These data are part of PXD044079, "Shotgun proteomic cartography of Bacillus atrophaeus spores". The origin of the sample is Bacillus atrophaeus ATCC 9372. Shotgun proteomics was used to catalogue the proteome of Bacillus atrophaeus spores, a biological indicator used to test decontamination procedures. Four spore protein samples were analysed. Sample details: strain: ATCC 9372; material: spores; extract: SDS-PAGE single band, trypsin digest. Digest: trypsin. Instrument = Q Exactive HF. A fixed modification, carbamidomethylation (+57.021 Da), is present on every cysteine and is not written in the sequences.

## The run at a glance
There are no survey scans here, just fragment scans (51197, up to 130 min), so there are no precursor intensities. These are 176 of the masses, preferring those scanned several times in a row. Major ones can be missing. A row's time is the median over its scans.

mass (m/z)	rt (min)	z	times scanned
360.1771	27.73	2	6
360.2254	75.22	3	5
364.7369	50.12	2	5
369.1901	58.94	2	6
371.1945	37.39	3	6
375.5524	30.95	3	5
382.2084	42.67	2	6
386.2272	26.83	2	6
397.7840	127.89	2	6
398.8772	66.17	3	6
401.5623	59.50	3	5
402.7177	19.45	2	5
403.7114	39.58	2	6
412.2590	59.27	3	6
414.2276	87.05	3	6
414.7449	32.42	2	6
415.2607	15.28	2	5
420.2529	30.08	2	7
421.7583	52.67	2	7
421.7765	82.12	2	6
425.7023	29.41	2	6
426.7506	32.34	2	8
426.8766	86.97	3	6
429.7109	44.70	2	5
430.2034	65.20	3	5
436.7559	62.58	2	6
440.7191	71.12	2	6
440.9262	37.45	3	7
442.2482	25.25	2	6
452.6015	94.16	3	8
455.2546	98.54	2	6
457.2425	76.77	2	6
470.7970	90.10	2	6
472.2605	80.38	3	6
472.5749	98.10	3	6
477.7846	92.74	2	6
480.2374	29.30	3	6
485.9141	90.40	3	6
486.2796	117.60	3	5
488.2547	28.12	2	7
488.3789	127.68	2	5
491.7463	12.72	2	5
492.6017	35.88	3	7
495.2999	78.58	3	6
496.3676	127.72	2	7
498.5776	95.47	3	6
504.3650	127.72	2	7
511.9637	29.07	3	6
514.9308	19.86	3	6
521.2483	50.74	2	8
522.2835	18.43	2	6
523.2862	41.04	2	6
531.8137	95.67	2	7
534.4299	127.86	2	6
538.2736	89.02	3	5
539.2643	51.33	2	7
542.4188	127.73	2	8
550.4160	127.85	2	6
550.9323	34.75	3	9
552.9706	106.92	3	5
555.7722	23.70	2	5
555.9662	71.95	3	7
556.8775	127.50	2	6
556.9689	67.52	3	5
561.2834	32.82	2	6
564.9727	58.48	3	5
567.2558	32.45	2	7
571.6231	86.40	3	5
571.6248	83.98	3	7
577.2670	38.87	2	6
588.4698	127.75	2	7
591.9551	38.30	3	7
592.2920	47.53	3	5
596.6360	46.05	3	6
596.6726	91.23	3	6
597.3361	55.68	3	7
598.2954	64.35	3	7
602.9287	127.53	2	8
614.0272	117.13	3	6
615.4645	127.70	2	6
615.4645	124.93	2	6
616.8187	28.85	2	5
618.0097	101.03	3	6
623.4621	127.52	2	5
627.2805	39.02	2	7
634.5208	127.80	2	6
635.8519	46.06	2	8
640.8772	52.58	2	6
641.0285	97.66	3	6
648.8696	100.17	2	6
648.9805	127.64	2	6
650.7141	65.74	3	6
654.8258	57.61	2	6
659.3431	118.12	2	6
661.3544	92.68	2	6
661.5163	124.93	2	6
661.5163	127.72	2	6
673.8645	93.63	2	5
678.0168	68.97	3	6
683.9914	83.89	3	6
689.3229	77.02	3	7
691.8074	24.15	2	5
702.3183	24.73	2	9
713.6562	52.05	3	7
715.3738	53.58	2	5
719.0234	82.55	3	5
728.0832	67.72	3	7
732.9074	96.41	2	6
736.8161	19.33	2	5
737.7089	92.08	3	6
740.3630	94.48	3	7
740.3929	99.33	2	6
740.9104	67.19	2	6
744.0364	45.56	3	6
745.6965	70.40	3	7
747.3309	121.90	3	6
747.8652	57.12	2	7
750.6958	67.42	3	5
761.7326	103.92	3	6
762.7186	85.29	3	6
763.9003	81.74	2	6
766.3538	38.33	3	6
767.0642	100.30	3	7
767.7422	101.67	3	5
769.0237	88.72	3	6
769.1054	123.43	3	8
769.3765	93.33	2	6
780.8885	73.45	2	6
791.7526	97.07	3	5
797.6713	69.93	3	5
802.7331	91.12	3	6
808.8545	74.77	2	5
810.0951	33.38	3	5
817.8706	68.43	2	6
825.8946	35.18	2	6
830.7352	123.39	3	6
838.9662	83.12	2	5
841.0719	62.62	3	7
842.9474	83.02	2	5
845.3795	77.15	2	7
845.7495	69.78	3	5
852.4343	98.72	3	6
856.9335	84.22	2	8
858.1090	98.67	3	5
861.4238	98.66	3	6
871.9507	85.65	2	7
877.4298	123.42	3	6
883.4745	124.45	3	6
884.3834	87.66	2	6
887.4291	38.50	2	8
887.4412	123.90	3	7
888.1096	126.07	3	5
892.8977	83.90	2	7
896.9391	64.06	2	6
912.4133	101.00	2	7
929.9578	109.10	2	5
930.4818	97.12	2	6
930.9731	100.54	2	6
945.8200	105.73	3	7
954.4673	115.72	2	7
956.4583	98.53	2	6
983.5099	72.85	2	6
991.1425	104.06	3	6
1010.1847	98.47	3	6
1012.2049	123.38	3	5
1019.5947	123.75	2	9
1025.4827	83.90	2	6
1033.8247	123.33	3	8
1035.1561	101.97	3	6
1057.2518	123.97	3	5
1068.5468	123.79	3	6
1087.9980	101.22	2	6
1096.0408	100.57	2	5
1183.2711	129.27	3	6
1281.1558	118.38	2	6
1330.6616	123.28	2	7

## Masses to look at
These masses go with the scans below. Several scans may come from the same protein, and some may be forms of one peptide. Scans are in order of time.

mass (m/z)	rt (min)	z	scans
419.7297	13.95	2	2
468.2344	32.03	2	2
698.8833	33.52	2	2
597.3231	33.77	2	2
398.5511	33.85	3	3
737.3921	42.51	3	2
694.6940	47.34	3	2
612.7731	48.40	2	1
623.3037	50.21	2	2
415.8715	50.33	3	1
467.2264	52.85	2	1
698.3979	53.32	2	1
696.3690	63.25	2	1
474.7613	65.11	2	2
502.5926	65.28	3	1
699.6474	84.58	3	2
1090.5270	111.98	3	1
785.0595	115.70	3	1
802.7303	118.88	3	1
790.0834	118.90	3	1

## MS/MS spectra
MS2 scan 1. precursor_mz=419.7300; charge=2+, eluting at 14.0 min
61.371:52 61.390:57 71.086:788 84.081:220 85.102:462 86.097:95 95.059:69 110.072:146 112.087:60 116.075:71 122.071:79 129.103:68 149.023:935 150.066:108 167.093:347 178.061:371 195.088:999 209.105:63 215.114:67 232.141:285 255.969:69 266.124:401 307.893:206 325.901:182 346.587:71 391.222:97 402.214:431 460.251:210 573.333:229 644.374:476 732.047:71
First choice: GHAIVEGR
Posterior probability: 0.99
Other possibilities: none found
Peak identities: 232.141 is y2 | 460.251 is y4 | 573.333 is y5 | 644.374 is y6 | 391.222 is y7 2+ | 195.088 is b2 | 266.124 is b3 | 215.114 is y2-NH3 | 167.093 is a2 | 209.105 is int HA | 86.097 is Imm-L/I | 110.072 is Imm-H | 112.087 is Imm-R-NH3

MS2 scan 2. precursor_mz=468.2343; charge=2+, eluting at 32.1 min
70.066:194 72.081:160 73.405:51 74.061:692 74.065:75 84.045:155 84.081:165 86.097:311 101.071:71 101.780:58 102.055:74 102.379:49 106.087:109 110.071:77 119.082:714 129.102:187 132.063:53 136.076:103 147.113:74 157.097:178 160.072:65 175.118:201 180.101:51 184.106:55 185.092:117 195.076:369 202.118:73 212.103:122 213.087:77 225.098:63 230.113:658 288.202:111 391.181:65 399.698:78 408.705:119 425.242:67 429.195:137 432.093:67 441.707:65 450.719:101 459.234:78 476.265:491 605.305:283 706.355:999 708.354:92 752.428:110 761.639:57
First choice: TQTEGMLR
Posterior probability: 0.99
Other possibilities: none found
Peak identities: 175.118 is y1 | 288.202 is y2 | 476.265 is y4 | 605.305 is y5 | 706.355 is y6 | 230.113 is b2 | 408.705 is y7-H2O 2+ | 212.103 is b2-H2O | 213.087 is b2-NH3 | 74.061 is a1 | 202.118 is a2 | 459.234 is p-H2O 2+ | 84.045 is Imm-E-H2O | 86.097 is Imm-L/I | 101.071 is Imm-Q | 102.055 is Imm-E

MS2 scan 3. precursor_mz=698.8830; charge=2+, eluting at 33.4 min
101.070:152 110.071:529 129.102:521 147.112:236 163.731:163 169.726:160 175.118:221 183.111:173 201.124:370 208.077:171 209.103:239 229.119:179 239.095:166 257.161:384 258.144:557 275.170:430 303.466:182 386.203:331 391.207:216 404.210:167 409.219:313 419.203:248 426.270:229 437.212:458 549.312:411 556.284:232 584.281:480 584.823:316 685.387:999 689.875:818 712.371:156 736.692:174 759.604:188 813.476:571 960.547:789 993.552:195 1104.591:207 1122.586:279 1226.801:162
First choice: EVAHFKPAIEQK
Posterior probability: 0.99
Other possibilities: none found
Peak identities: 147.112 is y1 | 275.170 is y2 | 404.210 is y3 | 685.387 is y6 | 813.476 is y7 | 960.547 is y8 | 549.312 is y9 2+ | 584.823 is y10 2+ | 229.119 is b2 | 437.212 is b4 | 584.281 is b5 | 712.371 is b6 | 993.552 is b9 | 1122.586 is b10 | 129.102 is y1-H2O | 257.161 is y2-H2O | 258.144 is y2-NH3 | 386.203 is y3-H2O | 419.203 is b4-H2O | 1104.591 is b10-H2O | 201.124 is a2 | 409.219 is a4 | 556.284 is a5 | 689.875 is p-H2O 2+ | 209.103 is int AH | 101.070 is Imm-Q | 110.071 is Imm-H

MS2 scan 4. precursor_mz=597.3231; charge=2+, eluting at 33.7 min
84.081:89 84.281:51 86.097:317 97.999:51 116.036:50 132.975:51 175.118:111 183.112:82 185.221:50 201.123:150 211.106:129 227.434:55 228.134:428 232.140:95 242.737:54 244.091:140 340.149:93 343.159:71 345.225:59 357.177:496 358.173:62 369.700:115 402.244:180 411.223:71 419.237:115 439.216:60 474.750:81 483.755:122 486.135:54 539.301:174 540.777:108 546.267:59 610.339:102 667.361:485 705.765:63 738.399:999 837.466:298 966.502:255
First choice: LNEVAGAHGIGR
Posterior probability: 0.99
Other possibilities: none found
Peak identities: 175.118 is y1 | 232.140 is y2 | 345.225 is y3 | 402.244 is y4 | 539.301 is y5 | 610.339 is y6 | 667.361 is y7 | 738.399 is y8 | 369.700 is y8 2+ | 837.466 is y9 | 419.237 is y9 2+ | 966.502 is y10 | 483.755 is y10 2+ | 540.777 is y11 2+ | 228.134 is b2 | 357.177 is b3 | 474.750 is y10-H2O 2+ | 211.106 is b2-NH3 | 340.149 is b3-NH3 | 439.216 is b4-NH3 | 244.091 is int NE | 343.159 is int NEV | 86.097 is Imm-L/I

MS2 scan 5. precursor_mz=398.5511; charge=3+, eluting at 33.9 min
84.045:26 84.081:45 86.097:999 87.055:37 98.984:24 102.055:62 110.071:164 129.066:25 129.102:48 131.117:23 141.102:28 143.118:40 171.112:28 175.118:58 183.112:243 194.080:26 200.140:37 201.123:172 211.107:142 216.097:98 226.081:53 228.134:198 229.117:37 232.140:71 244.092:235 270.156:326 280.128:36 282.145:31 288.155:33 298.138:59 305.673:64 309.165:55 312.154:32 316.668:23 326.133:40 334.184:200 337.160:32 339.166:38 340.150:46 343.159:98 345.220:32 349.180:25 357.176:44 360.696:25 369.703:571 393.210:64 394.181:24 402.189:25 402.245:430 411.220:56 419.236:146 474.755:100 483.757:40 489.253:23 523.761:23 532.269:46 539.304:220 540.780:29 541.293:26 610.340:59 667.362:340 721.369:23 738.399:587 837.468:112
The same neutral mass as scan 4, in a different charge state and at about the same time. Shared peaks include scan 4's y6, y7, y8, y8 2+, y9, y9 2+, y10 2+ and y11 2+.
First choice: LNEVAGAHGIGR
Posterior probability: 0.99
Other possibilities: none found
Peak identities: 175.118 is y1 | 232.140 is y2 | 345.220 is y3 | 402.245 is y4 | 539.304 is y5 | 270.156 is y5 2+ | 610.340 is y6 | 305.673 is y6 2+ | 667.362 is y7 | 334.184 is y7 2+ | 738.399 is y8 | 369.703 is y8 2+ | 837.468 is y9 | 419.236 is y9 2+ | 483.757 is y10 2+ | 540.780 is y11 2+ | 228.134 is b2 | 357.176 is b3 | 721.369 is y8-NH3 | 474.755 is y10-H2O 2+ | 532.269 is y11-NH3 2+ | 211.107 is b2-NH3 | 339.166 is b3-H2O | 340.150 is b3-NH3 | 200.140 is a2 | 129.066 is int AG | 143.118 is int VA-CO | 171.112 is int VA | 201.123 is int EV-CO | 216.097 is int NE-CO | 226.081 is int NE-H2O | 229.117 is int EV | 244.092 is int NE | 337.160 is int AGAH | 343.159 is int NEV | 84.045 is Imm-E-H2O | 86.097 is Imm-L/I | 87.055 is Imm-N | 102.055 is Imm-E | 110.071 is Imm-H

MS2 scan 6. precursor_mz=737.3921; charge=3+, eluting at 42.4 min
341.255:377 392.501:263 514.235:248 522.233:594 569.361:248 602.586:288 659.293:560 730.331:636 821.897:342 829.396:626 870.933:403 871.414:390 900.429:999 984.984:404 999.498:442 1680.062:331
First choice: KLVEVAEKENAVAVAHGCTGK
Posterior probability: 0.99
Other possibilities: none found
Peak identities: 522.233 is y5 | 659.293 is y6 | 730.331 is y7 | 829.396 is y8 | 900.429 is y9 | 999.498 is y10 | 870.933 is y17 2+ | 984.984 is y19 2+ | 341.255 is b3 | 569.361 is b5

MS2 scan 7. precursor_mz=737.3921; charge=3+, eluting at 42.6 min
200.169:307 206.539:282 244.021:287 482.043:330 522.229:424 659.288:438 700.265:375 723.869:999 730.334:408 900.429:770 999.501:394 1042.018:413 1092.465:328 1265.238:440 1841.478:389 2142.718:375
Same precursor as scan 6 and at about the same time. The peaks in common include that scan's y5, y6, y7, y9 and y10.
First choice: KLVEVAEKENAVAVAHGCTGK
Posterior probability: 0.90
Other possibilities: none found
Peak identities: 522.229 is y5 | 659.288 is y6 | 730.334 is y7 | 900.429 is y9 | 999.501 is y10

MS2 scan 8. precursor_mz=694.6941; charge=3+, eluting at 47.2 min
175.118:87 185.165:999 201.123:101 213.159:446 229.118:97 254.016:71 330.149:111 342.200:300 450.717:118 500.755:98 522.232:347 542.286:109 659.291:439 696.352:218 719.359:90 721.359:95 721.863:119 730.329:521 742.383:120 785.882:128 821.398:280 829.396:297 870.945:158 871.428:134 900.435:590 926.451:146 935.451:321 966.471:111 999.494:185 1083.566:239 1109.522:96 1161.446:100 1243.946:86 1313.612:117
Compared with scan 6, this peptide measures about 128.09 Da lighter. Shared peaks include that scan's y5, y6, y7, y8, y9, y10 and y17 2+. Shifted by that mass: that scan's b3 to 213.159 (b2 here).
First choice: LVEVAEKENAVAVAHGCTGK
Posterior probability: 0.99
Other possibilities: none found
Peak identities: 522.232 is y5 | 659.291 is y6 | 330.149 is y6 2+ | 730.329 is y7 | 829.396 is y8 | 900.435 is y9 | 450.717 is y9 2+ | 999.494 is y10 | 1313.612 is y13 | 721.359 is y14 2+ | 785.882 is y15 2+ | 821.398 is y16 2+ | 870.945 is y17 2+ | 935.451 is y18 2+ | 213.159 is b2 | 342.200 is b3 | 1083.566 is b10 | 542.286 is b10 2+ | 926.451 is y18-H2O 2+ | 185.165 is a2 | 201.123 is int VE-CO | 229.118 is int VE | 721.863 is y14 2+ isotope

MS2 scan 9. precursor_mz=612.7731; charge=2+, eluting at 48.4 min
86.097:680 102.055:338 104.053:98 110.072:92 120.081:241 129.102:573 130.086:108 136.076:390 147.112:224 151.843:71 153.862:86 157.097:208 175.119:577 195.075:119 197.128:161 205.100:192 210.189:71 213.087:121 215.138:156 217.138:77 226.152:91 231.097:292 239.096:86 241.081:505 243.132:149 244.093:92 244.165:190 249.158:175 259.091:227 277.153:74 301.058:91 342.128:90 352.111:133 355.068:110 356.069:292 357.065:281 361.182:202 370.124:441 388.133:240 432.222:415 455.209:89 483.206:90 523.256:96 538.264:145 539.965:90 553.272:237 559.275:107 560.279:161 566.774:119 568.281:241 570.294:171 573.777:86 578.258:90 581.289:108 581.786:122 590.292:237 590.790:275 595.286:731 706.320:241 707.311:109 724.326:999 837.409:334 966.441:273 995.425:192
First choice: EEEIEYAADR
Posterior probability: 0.99
Other possibilities: none found
Peak identities: 175.119 is y1 | 361.182 is y3 | 432.222 is y4 | 595.286 is y5 | 724.326 is y6 | 837.409 is y7 | 966.441 is y8 | 259.091 is b2 | 388.133 is b3 | 578.258 is y5-NH3 | 706.320 is y6-H2O | 241.081 is b2-H2O | 370.124 is b3-H2O | 483.206 is b4-H2O | 102.055 is a1 | 231.097 is a2 | 215.138 is int EI-CO | 243.132 is int EI | 86.097 is Imm-L/I | 136.076 is Imm-Y

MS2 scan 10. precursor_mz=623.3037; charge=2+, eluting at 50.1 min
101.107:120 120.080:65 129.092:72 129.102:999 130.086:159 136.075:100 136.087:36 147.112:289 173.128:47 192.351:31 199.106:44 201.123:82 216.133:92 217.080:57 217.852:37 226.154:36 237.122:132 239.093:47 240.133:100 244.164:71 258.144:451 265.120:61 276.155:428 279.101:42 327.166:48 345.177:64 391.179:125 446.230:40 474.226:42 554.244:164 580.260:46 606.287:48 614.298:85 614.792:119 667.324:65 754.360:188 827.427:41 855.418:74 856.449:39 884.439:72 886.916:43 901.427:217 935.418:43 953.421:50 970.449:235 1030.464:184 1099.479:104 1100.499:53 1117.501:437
First choice: KSEFSLYDEK
Posterior probability: 0.99
Other possibilities: none found
Peak identities: 147.112 is y1 | 276.155 is y2 | 391.179 is y3 | 554.244 is y4 | 667.324 is y5 | 754.360 is y6 | 901.427 is y7 | 1030.464 is y8 | 1117.501 is y9 | 216.133 is b2 | 345.177 is b3 | 855.418 is b7 | 970.449 is b8 | 1099.479 is b9 | 129.102 is y1-H2O | 130.086 is y1-NH3 | 258.144 is y2-H2O | 199.106 is b2-NH3 | 327.166 is b3-H2O | 474.226 is b4-H2O | 953.421 is b8-NH3 | 101.107 is a1 | 827.427 is a7 | 614.298 is p-H2O 2+ | 614.792 is p-NH3 2+ | 173.128 is int SL-CO | 201.123 is int SL | 217.080 is int SE | 120.080 is Imm-F | 136.075 is Imm-Y

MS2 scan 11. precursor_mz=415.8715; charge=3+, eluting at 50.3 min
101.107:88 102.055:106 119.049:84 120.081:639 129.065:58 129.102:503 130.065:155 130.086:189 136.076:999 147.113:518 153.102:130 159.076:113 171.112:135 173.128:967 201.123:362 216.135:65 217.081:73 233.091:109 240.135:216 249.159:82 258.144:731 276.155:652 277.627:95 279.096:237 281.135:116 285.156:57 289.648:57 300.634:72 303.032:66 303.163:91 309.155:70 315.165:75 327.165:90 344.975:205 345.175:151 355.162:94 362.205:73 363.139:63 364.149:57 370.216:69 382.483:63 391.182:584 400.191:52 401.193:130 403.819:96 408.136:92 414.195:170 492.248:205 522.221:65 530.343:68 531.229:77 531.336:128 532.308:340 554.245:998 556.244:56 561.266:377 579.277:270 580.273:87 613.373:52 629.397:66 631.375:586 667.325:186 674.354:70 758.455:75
The same neutral mass as scan 10, at another charge and at about the same time. The peaks in common include scan 10's b2, b3, y1, y2, y3, y4 and y5.
First choice: KSEFSLYDEK
Posterior probability: 0.99
Other possibilities: none found
Peak identities: 147.113 is y1 | 276.155 is y2 | 391.182 is y3 | 554.245 is y4 | 277.627 is y4 2+ | 667.325 is y5 | 216.135 is b2 | 345.175 is b3 | 492.248 is b4 | 579.277 is b5 | 129.102 is y1-H2O | 130.086 is y1-NH3 | 258.144 is y2-H2O | 327.165 is b3-H2O | 561.266 is b5-H2O | 281.135 is b5-H2O 2+ | 674.354 is b6-H2O | 101.107 is a1 | 173.128 is int SL-CO | 201.123 is int SL | 217.081 is int SE | 279.096 is int YD | 364.149 is int SEF | 102.055 is Imm-E | 120.081 is Imm-F | 136.076 is Imm-Y

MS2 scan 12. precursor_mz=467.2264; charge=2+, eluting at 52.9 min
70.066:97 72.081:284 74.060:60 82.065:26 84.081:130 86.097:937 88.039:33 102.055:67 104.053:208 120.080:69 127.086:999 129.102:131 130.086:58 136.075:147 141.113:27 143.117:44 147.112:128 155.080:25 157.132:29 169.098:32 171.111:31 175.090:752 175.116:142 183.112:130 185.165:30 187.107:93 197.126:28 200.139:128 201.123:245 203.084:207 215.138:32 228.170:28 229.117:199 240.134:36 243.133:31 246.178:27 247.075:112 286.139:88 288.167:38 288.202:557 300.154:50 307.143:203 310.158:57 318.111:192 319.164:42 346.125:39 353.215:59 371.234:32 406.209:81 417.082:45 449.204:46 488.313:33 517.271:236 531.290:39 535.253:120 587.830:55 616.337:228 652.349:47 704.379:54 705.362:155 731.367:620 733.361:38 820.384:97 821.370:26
First choice: AMDVNDLR
Posterior probability: 0.99
Other possibilities: none found
Peak identities: 175.116 is y1 | 288.202 is y2 | 517.271 is y4 | 616.337 is y5 | 731.367 is y6 | 203.084 is b2 | 318.111 is b3 | 175.090 is a2 | 247.075 is int MD | 72.081 is Imm-V | 86.097 is Imm-L/I | 88.039 is Imm-D | 104.053 is Imm-M
Another precursor seems to contribute: LDGIEVCK [z=2] - 147.112 is y1 | 229.117 is b2 | 286.139 is b3 | 307.143 is y2 | 406.209 is y3 | 535.253 is y4 | 705.362 is y6 | 820.384 is y7

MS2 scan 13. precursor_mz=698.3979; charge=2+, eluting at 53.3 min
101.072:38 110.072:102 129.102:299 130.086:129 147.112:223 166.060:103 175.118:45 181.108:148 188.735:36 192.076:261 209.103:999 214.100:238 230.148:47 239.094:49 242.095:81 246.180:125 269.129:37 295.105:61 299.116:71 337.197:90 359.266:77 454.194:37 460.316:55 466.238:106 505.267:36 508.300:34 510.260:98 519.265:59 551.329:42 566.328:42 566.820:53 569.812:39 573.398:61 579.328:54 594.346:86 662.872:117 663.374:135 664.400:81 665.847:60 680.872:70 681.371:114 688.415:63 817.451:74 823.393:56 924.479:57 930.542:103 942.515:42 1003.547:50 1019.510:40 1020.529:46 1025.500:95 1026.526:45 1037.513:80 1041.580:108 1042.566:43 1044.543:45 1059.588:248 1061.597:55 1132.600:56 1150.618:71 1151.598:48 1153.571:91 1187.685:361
First choice: AHKELEDLTLVK
Posterior probability: 0.99
Other possibilities: none found
Peak identities: 147.112 is y1 | 246.180 is y2 | 359.266 is y3 | 460.316 is y4 | 573.398 is y5 | 688.415 is y6 | 817.451 is y7 | 930.542 is y8 | 1059.588 is y9 | 1187.685 is y10 | 594.346 is y10 2+ | 662.872 is y11 2+ | 209.103 is b2 | 337.197 is b3 | 466.238 is b4 | 579.328 is b5 | 823.393 is b7 | 1037.513 is b9 | 519.265 is b9 2+ | 1150.618 is b10 | 129.102 is y1-H2O | 130.086 is y1-NH3 | 1041.580 is y9-H2O | 1042.566 is y9-NH3 | 1019.510 is b9-H2O | 510.260 is b9-H2O 2+ | 1132.600 is b10-H2O | 181.108 is a2 | 551.329 is a5 | 110.072 is Imm-H | 663.374 is y11 2+ isotope

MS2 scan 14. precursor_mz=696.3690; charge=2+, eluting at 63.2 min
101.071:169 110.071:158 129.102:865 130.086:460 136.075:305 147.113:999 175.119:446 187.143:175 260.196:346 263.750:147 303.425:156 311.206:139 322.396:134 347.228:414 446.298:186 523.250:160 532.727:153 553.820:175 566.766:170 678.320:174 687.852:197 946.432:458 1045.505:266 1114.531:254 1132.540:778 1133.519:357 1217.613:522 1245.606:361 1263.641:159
First choice: GNDQVRFEVSIK
Posterior probability: 0.90
Other possibilities: none found
Peak identities: 147.113 is y1 | 260.196 is y2 | 347.228 is y3 | 446.298 is y4 | 946.432 is b8 | 1045.505 is b9 | 523.250 is b9 2+ | 1132.540 is b10 | 566.766 is b10 2+ | 1245.606 is b11 | 129.102 is y1-H2O | 130.086 is y1-NH3 | 1114.531 is b10-H2O | 687.852 is p-NH3 2+ | 101.071 is Imm-Q

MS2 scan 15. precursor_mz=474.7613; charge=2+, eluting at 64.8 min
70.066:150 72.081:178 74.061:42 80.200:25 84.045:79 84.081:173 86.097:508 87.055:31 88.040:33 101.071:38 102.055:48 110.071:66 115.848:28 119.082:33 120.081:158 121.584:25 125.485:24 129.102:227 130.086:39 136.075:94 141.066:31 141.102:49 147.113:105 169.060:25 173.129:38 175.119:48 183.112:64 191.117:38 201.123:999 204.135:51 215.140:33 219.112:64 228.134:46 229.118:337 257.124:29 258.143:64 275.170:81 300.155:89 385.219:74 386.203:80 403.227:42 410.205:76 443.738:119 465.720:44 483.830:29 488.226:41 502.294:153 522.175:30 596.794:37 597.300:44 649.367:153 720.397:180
First choice: DLAFVQQK
Posterior probability: 0.99
Other possibilities: none found
Peak identities: 147.113 is y1 | 275.170 is y2 | 403.227 is y3 | 502.294 is y4 | 649.367 is y5 | 720.397 is y6 | 229.118 is b2 | 300.155 is b3 | 129.102 is y1-H2O | 130.086 is y1-NH3 | 258.143 is y2-NH3 | 385.219 is y3-H2O | 386.203 is y3-NH3 | 88.040 is a1 | 201.123 is a2 | 191.117 is int AF-CO | 219.112 is int AF | 228.134 is int VQ | 257.124 is int QQ | 72.081 is Imm-V | 84.045 is Imm-Q-NH3 | 84.081 is Imm-K-NH3 | 86.097 is Imm-L/I | 101.071 is Imm-Q | 120.081 is Imm-F

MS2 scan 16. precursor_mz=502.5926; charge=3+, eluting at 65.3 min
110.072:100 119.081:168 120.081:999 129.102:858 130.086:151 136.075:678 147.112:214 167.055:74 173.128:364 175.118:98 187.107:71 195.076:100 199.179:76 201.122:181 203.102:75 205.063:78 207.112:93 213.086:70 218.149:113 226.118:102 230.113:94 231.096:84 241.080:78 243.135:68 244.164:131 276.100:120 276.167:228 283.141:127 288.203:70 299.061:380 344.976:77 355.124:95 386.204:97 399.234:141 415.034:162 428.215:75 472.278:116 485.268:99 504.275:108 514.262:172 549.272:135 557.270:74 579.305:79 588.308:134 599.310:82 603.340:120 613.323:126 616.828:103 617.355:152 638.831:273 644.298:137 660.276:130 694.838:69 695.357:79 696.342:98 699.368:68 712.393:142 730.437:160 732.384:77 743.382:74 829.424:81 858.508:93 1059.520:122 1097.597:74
First choice: TQTEGMLRELEAK
Posterior probability: 0.90
Other possibilities: none found
Peak identities: 147.112 is y1 | 218.149 is y2 | 858.508 is y7 | 588.308 is y10 2+ | 638.831 is y11 2+ | 230.113 is b2 | 129.102 is y1-H2O | 130.086 is y1-NH3 | 201.122 is y2-NH3 | 579.305 is y10-H2O 2+ | 213.086 is b2-NH3

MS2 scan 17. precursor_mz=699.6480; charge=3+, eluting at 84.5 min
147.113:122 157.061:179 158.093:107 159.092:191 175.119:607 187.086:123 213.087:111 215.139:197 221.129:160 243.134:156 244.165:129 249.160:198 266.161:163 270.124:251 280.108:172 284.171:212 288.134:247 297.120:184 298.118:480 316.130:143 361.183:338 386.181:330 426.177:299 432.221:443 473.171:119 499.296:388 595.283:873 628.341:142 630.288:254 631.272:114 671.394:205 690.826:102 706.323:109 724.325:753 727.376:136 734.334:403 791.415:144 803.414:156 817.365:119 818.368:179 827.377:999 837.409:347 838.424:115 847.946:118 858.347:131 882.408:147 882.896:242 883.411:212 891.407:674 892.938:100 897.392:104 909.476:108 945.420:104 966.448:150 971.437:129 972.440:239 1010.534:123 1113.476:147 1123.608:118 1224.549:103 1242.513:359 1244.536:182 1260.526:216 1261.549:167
Relative to scan 9, this peptide measures about 872.39 Da heavier. Recurring here: that scan's y1, y3, y4, y5, y6, y7 and y8. Shifted by that mass: scan 9's b3 to 1260.526 (b9 here).
First choice: EWQWSREEEIEYAADR
Posterior probability: 0.99
Other possibilities: none found
Peak identities: 175.119 is y1 | 361.183 is y3 | 432.221 is y4 | 595.283 is y5 | 724.325 is y6 | 837.409 is y7 | 966.448 is y8 | 1224.549 is y10 | 690.826 is y11 2+ | 734.334 is y12 2+ | 827.377 is y13 2+ | 891.407 is y14 2+ | 316.130 is b2 | 1260.526 is b9 | 158.093 is y1-NH3 | 706.323 is y6-H2O | 818.368 is y13-H2O 2+ | 882.408 is y14-H2O 2+ | 882.896 is y14-NH3 2+ | 298.118 is b2-H2O | 426.177 is b3-H2O | 1113.476 is b8-H2O | 1242.513 is b9-H2O | 288.134 is a2 | 215.139 is int EI-CO | 243.134 is int EI | 159.092 is Imm-W

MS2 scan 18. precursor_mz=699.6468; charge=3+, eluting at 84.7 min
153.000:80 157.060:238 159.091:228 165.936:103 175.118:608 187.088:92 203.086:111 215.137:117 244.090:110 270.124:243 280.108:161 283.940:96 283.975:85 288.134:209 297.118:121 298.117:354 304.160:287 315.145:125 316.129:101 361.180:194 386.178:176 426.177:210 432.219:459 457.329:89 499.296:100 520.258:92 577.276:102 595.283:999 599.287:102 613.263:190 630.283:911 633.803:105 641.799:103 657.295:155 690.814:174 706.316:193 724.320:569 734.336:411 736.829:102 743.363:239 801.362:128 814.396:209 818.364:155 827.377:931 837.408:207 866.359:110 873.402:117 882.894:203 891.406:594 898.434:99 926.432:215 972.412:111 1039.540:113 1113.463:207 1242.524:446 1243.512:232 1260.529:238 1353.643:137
The same precursor as scan 17 and at about the same time. Recurring here: that scan's y4, y5, y6, y7, y11 2+, y12 2+, y13 2+ and y14 2+.
First choice: EWQWSREEEIEYAADR
Posterior probability: 0.99
Other possibilities: none found
Peak identities: 175.118 is y1 | 361.180 is y3 | 432.219 is y4 | 595.283 is y5 | 724.320 is y6 | 837.408 is y7 | 690.814 is y11 2+ | 734.336 is y12 2+ | 827.377 is y13 2+ | 891.406 is y14 2+ | 316.129 is b2 | 873.402 is b6 | 1260.529 is b9 | 577.276 is y5-H2O | 706.316 is y6-H2O | 818.364 is y13-H2O 2+ | 882.894 is y14-NH3 2+ | 298.117 is b2-H2O | 426.177 is b3-H2O | 1113.463 is b8-H2O | 1242.524 is b9-H2O | 1243.512 is b9-NH3 | 288.134 is a2 | 315.145 is int WQ | 159.091 is Imm-W

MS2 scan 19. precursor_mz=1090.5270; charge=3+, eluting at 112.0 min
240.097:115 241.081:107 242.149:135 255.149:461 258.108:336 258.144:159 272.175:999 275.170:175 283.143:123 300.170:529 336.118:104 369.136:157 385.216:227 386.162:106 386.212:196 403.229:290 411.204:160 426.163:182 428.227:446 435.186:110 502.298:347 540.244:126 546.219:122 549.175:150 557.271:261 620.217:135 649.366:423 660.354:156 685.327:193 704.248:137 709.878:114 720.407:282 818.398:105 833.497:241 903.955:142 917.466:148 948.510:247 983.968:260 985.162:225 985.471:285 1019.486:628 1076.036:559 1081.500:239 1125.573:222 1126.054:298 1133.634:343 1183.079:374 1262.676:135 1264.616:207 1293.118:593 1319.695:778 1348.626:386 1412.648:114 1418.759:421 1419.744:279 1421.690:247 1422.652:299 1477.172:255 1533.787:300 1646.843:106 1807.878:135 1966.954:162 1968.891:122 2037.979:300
Relative to scan 15, the neutral mass is about 2321.05 Da heavier. The peaks in common include that scan's y2, y3, y4, y5 and y6.
First choice: WLQEQGYDVIACCLDVGEGKDLAFVQQK
Posterior probability: 0.99
Other possibilities: none found
Peak identities: 275.170 is y2 | 403.229 is y3 | 502.298 is y4 | 649.366 is y5 | 720.407 is y6 | 833.497 is y7 | 948.510 is y8 | 1133.634 is y10 | 1262.676 is y11 | 1319.695 is y12 | 660.354 is y12 2+ | 1418.759 is y13 | 709.878 is y13 2+ | 1533.787 is y14 | 1646.843 is y15 | 903.955 is y16 2+ | 1966.954 is y17 | 983.968 is y17 2+ | 2037.979 is y18 | 1019.486 is y18 2+ | 1076.036 is y19 2+ | 1125.573 is y20 2+ | 1183.079 is y21 2+ | 1264.616 is y22 2+ | 1293.118 is y23 2+ | 1421.690 is y25 2+ | 300.170 is b2 | 428.227 is b3 | 557.271 is b4 | 685.327 is b5 | 258.144 is y2-NH3 | 385.216 is y3-H2O | 1348.626 is y24-NH3 2+ | 1412.648 is y25-H2O 2+ | 1477.172 is y26-NH3 2+ | 411.204 is b3-NH3 | 540.244 is b4-NH3 | 272.175 is a2 | 240.097 is int QE-H2O | 242.149 is int LQ | 258.108 is int QE | 336.118 is int GYD | 435.186 is int GYDV | 549.175 is int CCLD

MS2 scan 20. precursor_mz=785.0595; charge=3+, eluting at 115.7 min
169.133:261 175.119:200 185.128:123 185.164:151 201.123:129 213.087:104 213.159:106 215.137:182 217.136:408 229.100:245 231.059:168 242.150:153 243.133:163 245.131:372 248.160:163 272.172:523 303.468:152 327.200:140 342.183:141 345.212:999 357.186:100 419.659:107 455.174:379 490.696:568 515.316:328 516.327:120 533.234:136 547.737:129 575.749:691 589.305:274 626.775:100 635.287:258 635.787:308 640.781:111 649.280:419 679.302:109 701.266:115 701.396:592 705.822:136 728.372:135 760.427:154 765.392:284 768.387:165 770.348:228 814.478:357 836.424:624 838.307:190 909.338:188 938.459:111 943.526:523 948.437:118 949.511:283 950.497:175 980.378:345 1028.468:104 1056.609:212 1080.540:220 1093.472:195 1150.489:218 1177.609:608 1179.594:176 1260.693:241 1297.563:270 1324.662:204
First choice: DDAFDHHAAIGFIELWGLPTK
Posterior probability: 0.99
Other possibilities: none found
Peak identities: 248.160 is y2 | 345.212 is y3 | 515.316 is y5 | 701.396 is y6 | 814.478 is y7 | 943.526 is y8 | 1056.609 is y9 | 1260.693 is y11 | 231.059 is b2 | 838.307 is b7 | 419.659 is b7 2+ | 909.338 is b8 | 455.174 is b8 2+ | 980.378 is b9 | 490.696 is b9 2+ | 1093.472 is b10 | 1150.489 is b11 | 575.749 is b11 2+ | 1297.563 is b12 | 649.280 is b12 2+ | 705.822 is b13 2+ | 770.348 is b14 2+ | 948.437 is b17 2+ | 327.200 is y3-H2O | 185.128 is int AI | 215.137 is int IE-CO | 242.150 is int AIG | 243.133 is int IE
Another precursor seems to contribute: IMFPMIATVNEFR [z=2] - 175.119 is y1 | 245.131 is b2 | 765.392 is y6 | 836.424 is y7 | 949.511 is y8 | 1080.540 is y9 | 1324.662 is y11

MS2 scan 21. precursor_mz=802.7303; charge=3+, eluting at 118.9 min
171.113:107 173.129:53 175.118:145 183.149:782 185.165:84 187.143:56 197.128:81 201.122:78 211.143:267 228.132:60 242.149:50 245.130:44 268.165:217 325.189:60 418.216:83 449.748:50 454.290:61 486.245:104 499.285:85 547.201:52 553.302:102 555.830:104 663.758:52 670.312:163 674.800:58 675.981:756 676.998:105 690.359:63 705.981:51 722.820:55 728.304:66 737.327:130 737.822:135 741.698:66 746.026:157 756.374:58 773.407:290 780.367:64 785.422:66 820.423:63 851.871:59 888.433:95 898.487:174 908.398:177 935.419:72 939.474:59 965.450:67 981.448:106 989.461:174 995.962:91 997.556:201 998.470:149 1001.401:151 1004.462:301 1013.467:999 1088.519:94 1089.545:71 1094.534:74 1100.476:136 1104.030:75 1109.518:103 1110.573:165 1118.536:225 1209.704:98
First choice: GIPIPINLDSPYSIDQNLWGR with a calcium ion in place of two protons (+37.947 Da) (unlocalised)
Posterior probability: 0.40
Other possibilities: something else [0.60]
Peak identities: 175.118 is y1 | 418.216 is y3 | 773.407 is y6 | 888.433 is y7 | 908.398 is y15 2+ | 1013.467 is y17 2+ | 1118.536 is y19 2+ | 746.026 is y19 3+ | 171.113 is b2 | 268.165 is b3 | 756.374 is y6-NH3 | 1004.462 is y17-H2O 2+ | 1109.518 is y19-H2O 2+

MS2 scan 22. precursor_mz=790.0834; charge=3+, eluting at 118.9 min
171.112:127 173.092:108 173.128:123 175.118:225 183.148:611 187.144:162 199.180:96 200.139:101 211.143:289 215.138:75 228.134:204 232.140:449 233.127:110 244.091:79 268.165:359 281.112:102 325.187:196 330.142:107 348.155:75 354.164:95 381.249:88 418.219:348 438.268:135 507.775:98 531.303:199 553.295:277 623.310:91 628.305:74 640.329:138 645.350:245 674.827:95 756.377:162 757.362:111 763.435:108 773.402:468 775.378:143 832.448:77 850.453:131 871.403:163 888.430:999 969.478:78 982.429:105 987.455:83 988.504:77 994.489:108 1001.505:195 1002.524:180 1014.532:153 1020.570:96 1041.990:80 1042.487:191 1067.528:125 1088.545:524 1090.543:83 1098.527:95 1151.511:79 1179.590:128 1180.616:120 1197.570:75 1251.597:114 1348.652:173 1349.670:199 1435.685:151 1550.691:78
First choice: GIPIPINLDSPYSIDQNLWGR
Posterior probability: 0.99
Other possibilities: none found
Peak identities: 175.118 is y1 | 232.140 is y2 | 418.219 is y3 | 531.303 is y4 | 645.350 is y5 | 773.402 is y6 | 888.430 is y7 | 1001.505 is y8 | 1088.545 is y9 | 1251.597 is y10 | 1348.652 is y11 | 674.827 is y11 2+ | 1435.685 is y12 | 994.489 is y17 2+ | 171.112 is b2 | 268.165 is b3 | 381.249 is b4 | 1020.570 is b10 | 756.377 is y6-NH3 | 871.403 is y7-NH3 | 1090.543 is y19-H2O 2+ | 183.148 is int IP-CO | 200.139 is int IN-CO | 211.143 is int IP | 228.134 is int IN | 244.091 is int DQ | 325.187 is int PIN | 330.142 is int SPY-H2O | 348.155 is int SPY | 438.268 is int IPIN | 553.295 is int PINLD | 640.329 is int PINLDS

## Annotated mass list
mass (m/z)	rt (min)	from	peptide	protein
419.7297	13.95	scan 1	GHAIVEGR	argG
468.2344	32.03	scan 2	TQTEGMLR	Deacetylase (A0ABN3Z9I4)
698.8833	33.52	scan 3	EVAHFKPAIEQK	argG
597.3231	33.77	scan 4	LNEVAGAHGIGR	argG
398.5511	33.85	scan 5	LNEVAGAHGIGR	argG
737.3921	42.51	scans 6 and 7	KLVEVAEKENAVAVAHGCTGK	argG
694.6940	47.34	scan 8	LVEVAEKENAVAVAHGCTGK	argG
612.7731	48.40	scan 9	EEEIEYAADR	argG
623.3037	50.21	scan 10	KSEFSLYDEK	argG
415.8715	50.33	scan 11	KSEFSLYDEK	argG
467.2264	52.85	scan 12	AMDVNDLR	Deacetylase (A0ABN3Z9I4)
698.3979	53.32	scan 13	AHKELEDLTLVK	argG
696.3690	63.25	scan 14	GNDQVRFEVSIK	argG
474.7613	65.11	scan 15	DLAFVQQK	argG
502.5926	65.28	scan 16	TQTEGMLRELEAK	Deacetylase (A0ABN3Z9I4)
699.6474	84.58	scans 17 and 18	EWQWSREEEIEYAADR	argG
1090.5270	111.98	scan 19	WLQEQGYDVIACCLDVGEGKDLAFVQQK	argG
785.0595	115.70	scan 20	DDAFDHHAAIGFIELWGLPTK	argG
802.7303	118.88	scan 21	GIPIPINLDSPYSIDQNLWGR with a calcium ion in place of two protons (+37.947 Da) (unlocalised) (only a guess)	argG, if the peptide is right
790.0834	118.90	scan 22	GIPIPINLDSPYSIDQNLWGR	argG

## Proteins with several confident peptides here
- Scans 1, 3, 4, 5, 6, 7, 8, 9, 10, 11, 13, 14, 15, 17, 18, 19, 20 and 22: 14 peptides of Argininosuccinate synthase (argG, A0ABM5LZZ9). These scans cover residues 23-50, 101-133, 147-183, 244-255, 283-306, 346-363 and 370-390 of its 403 residues. Scan 21 may belong here too.
- Scans 2, 12 and 16: 3 peptides of Deacetylase (BATR1942_08405, A0ABN3Z9I4). These scans cover residues 72-79 and 185-197 of its 221 residues.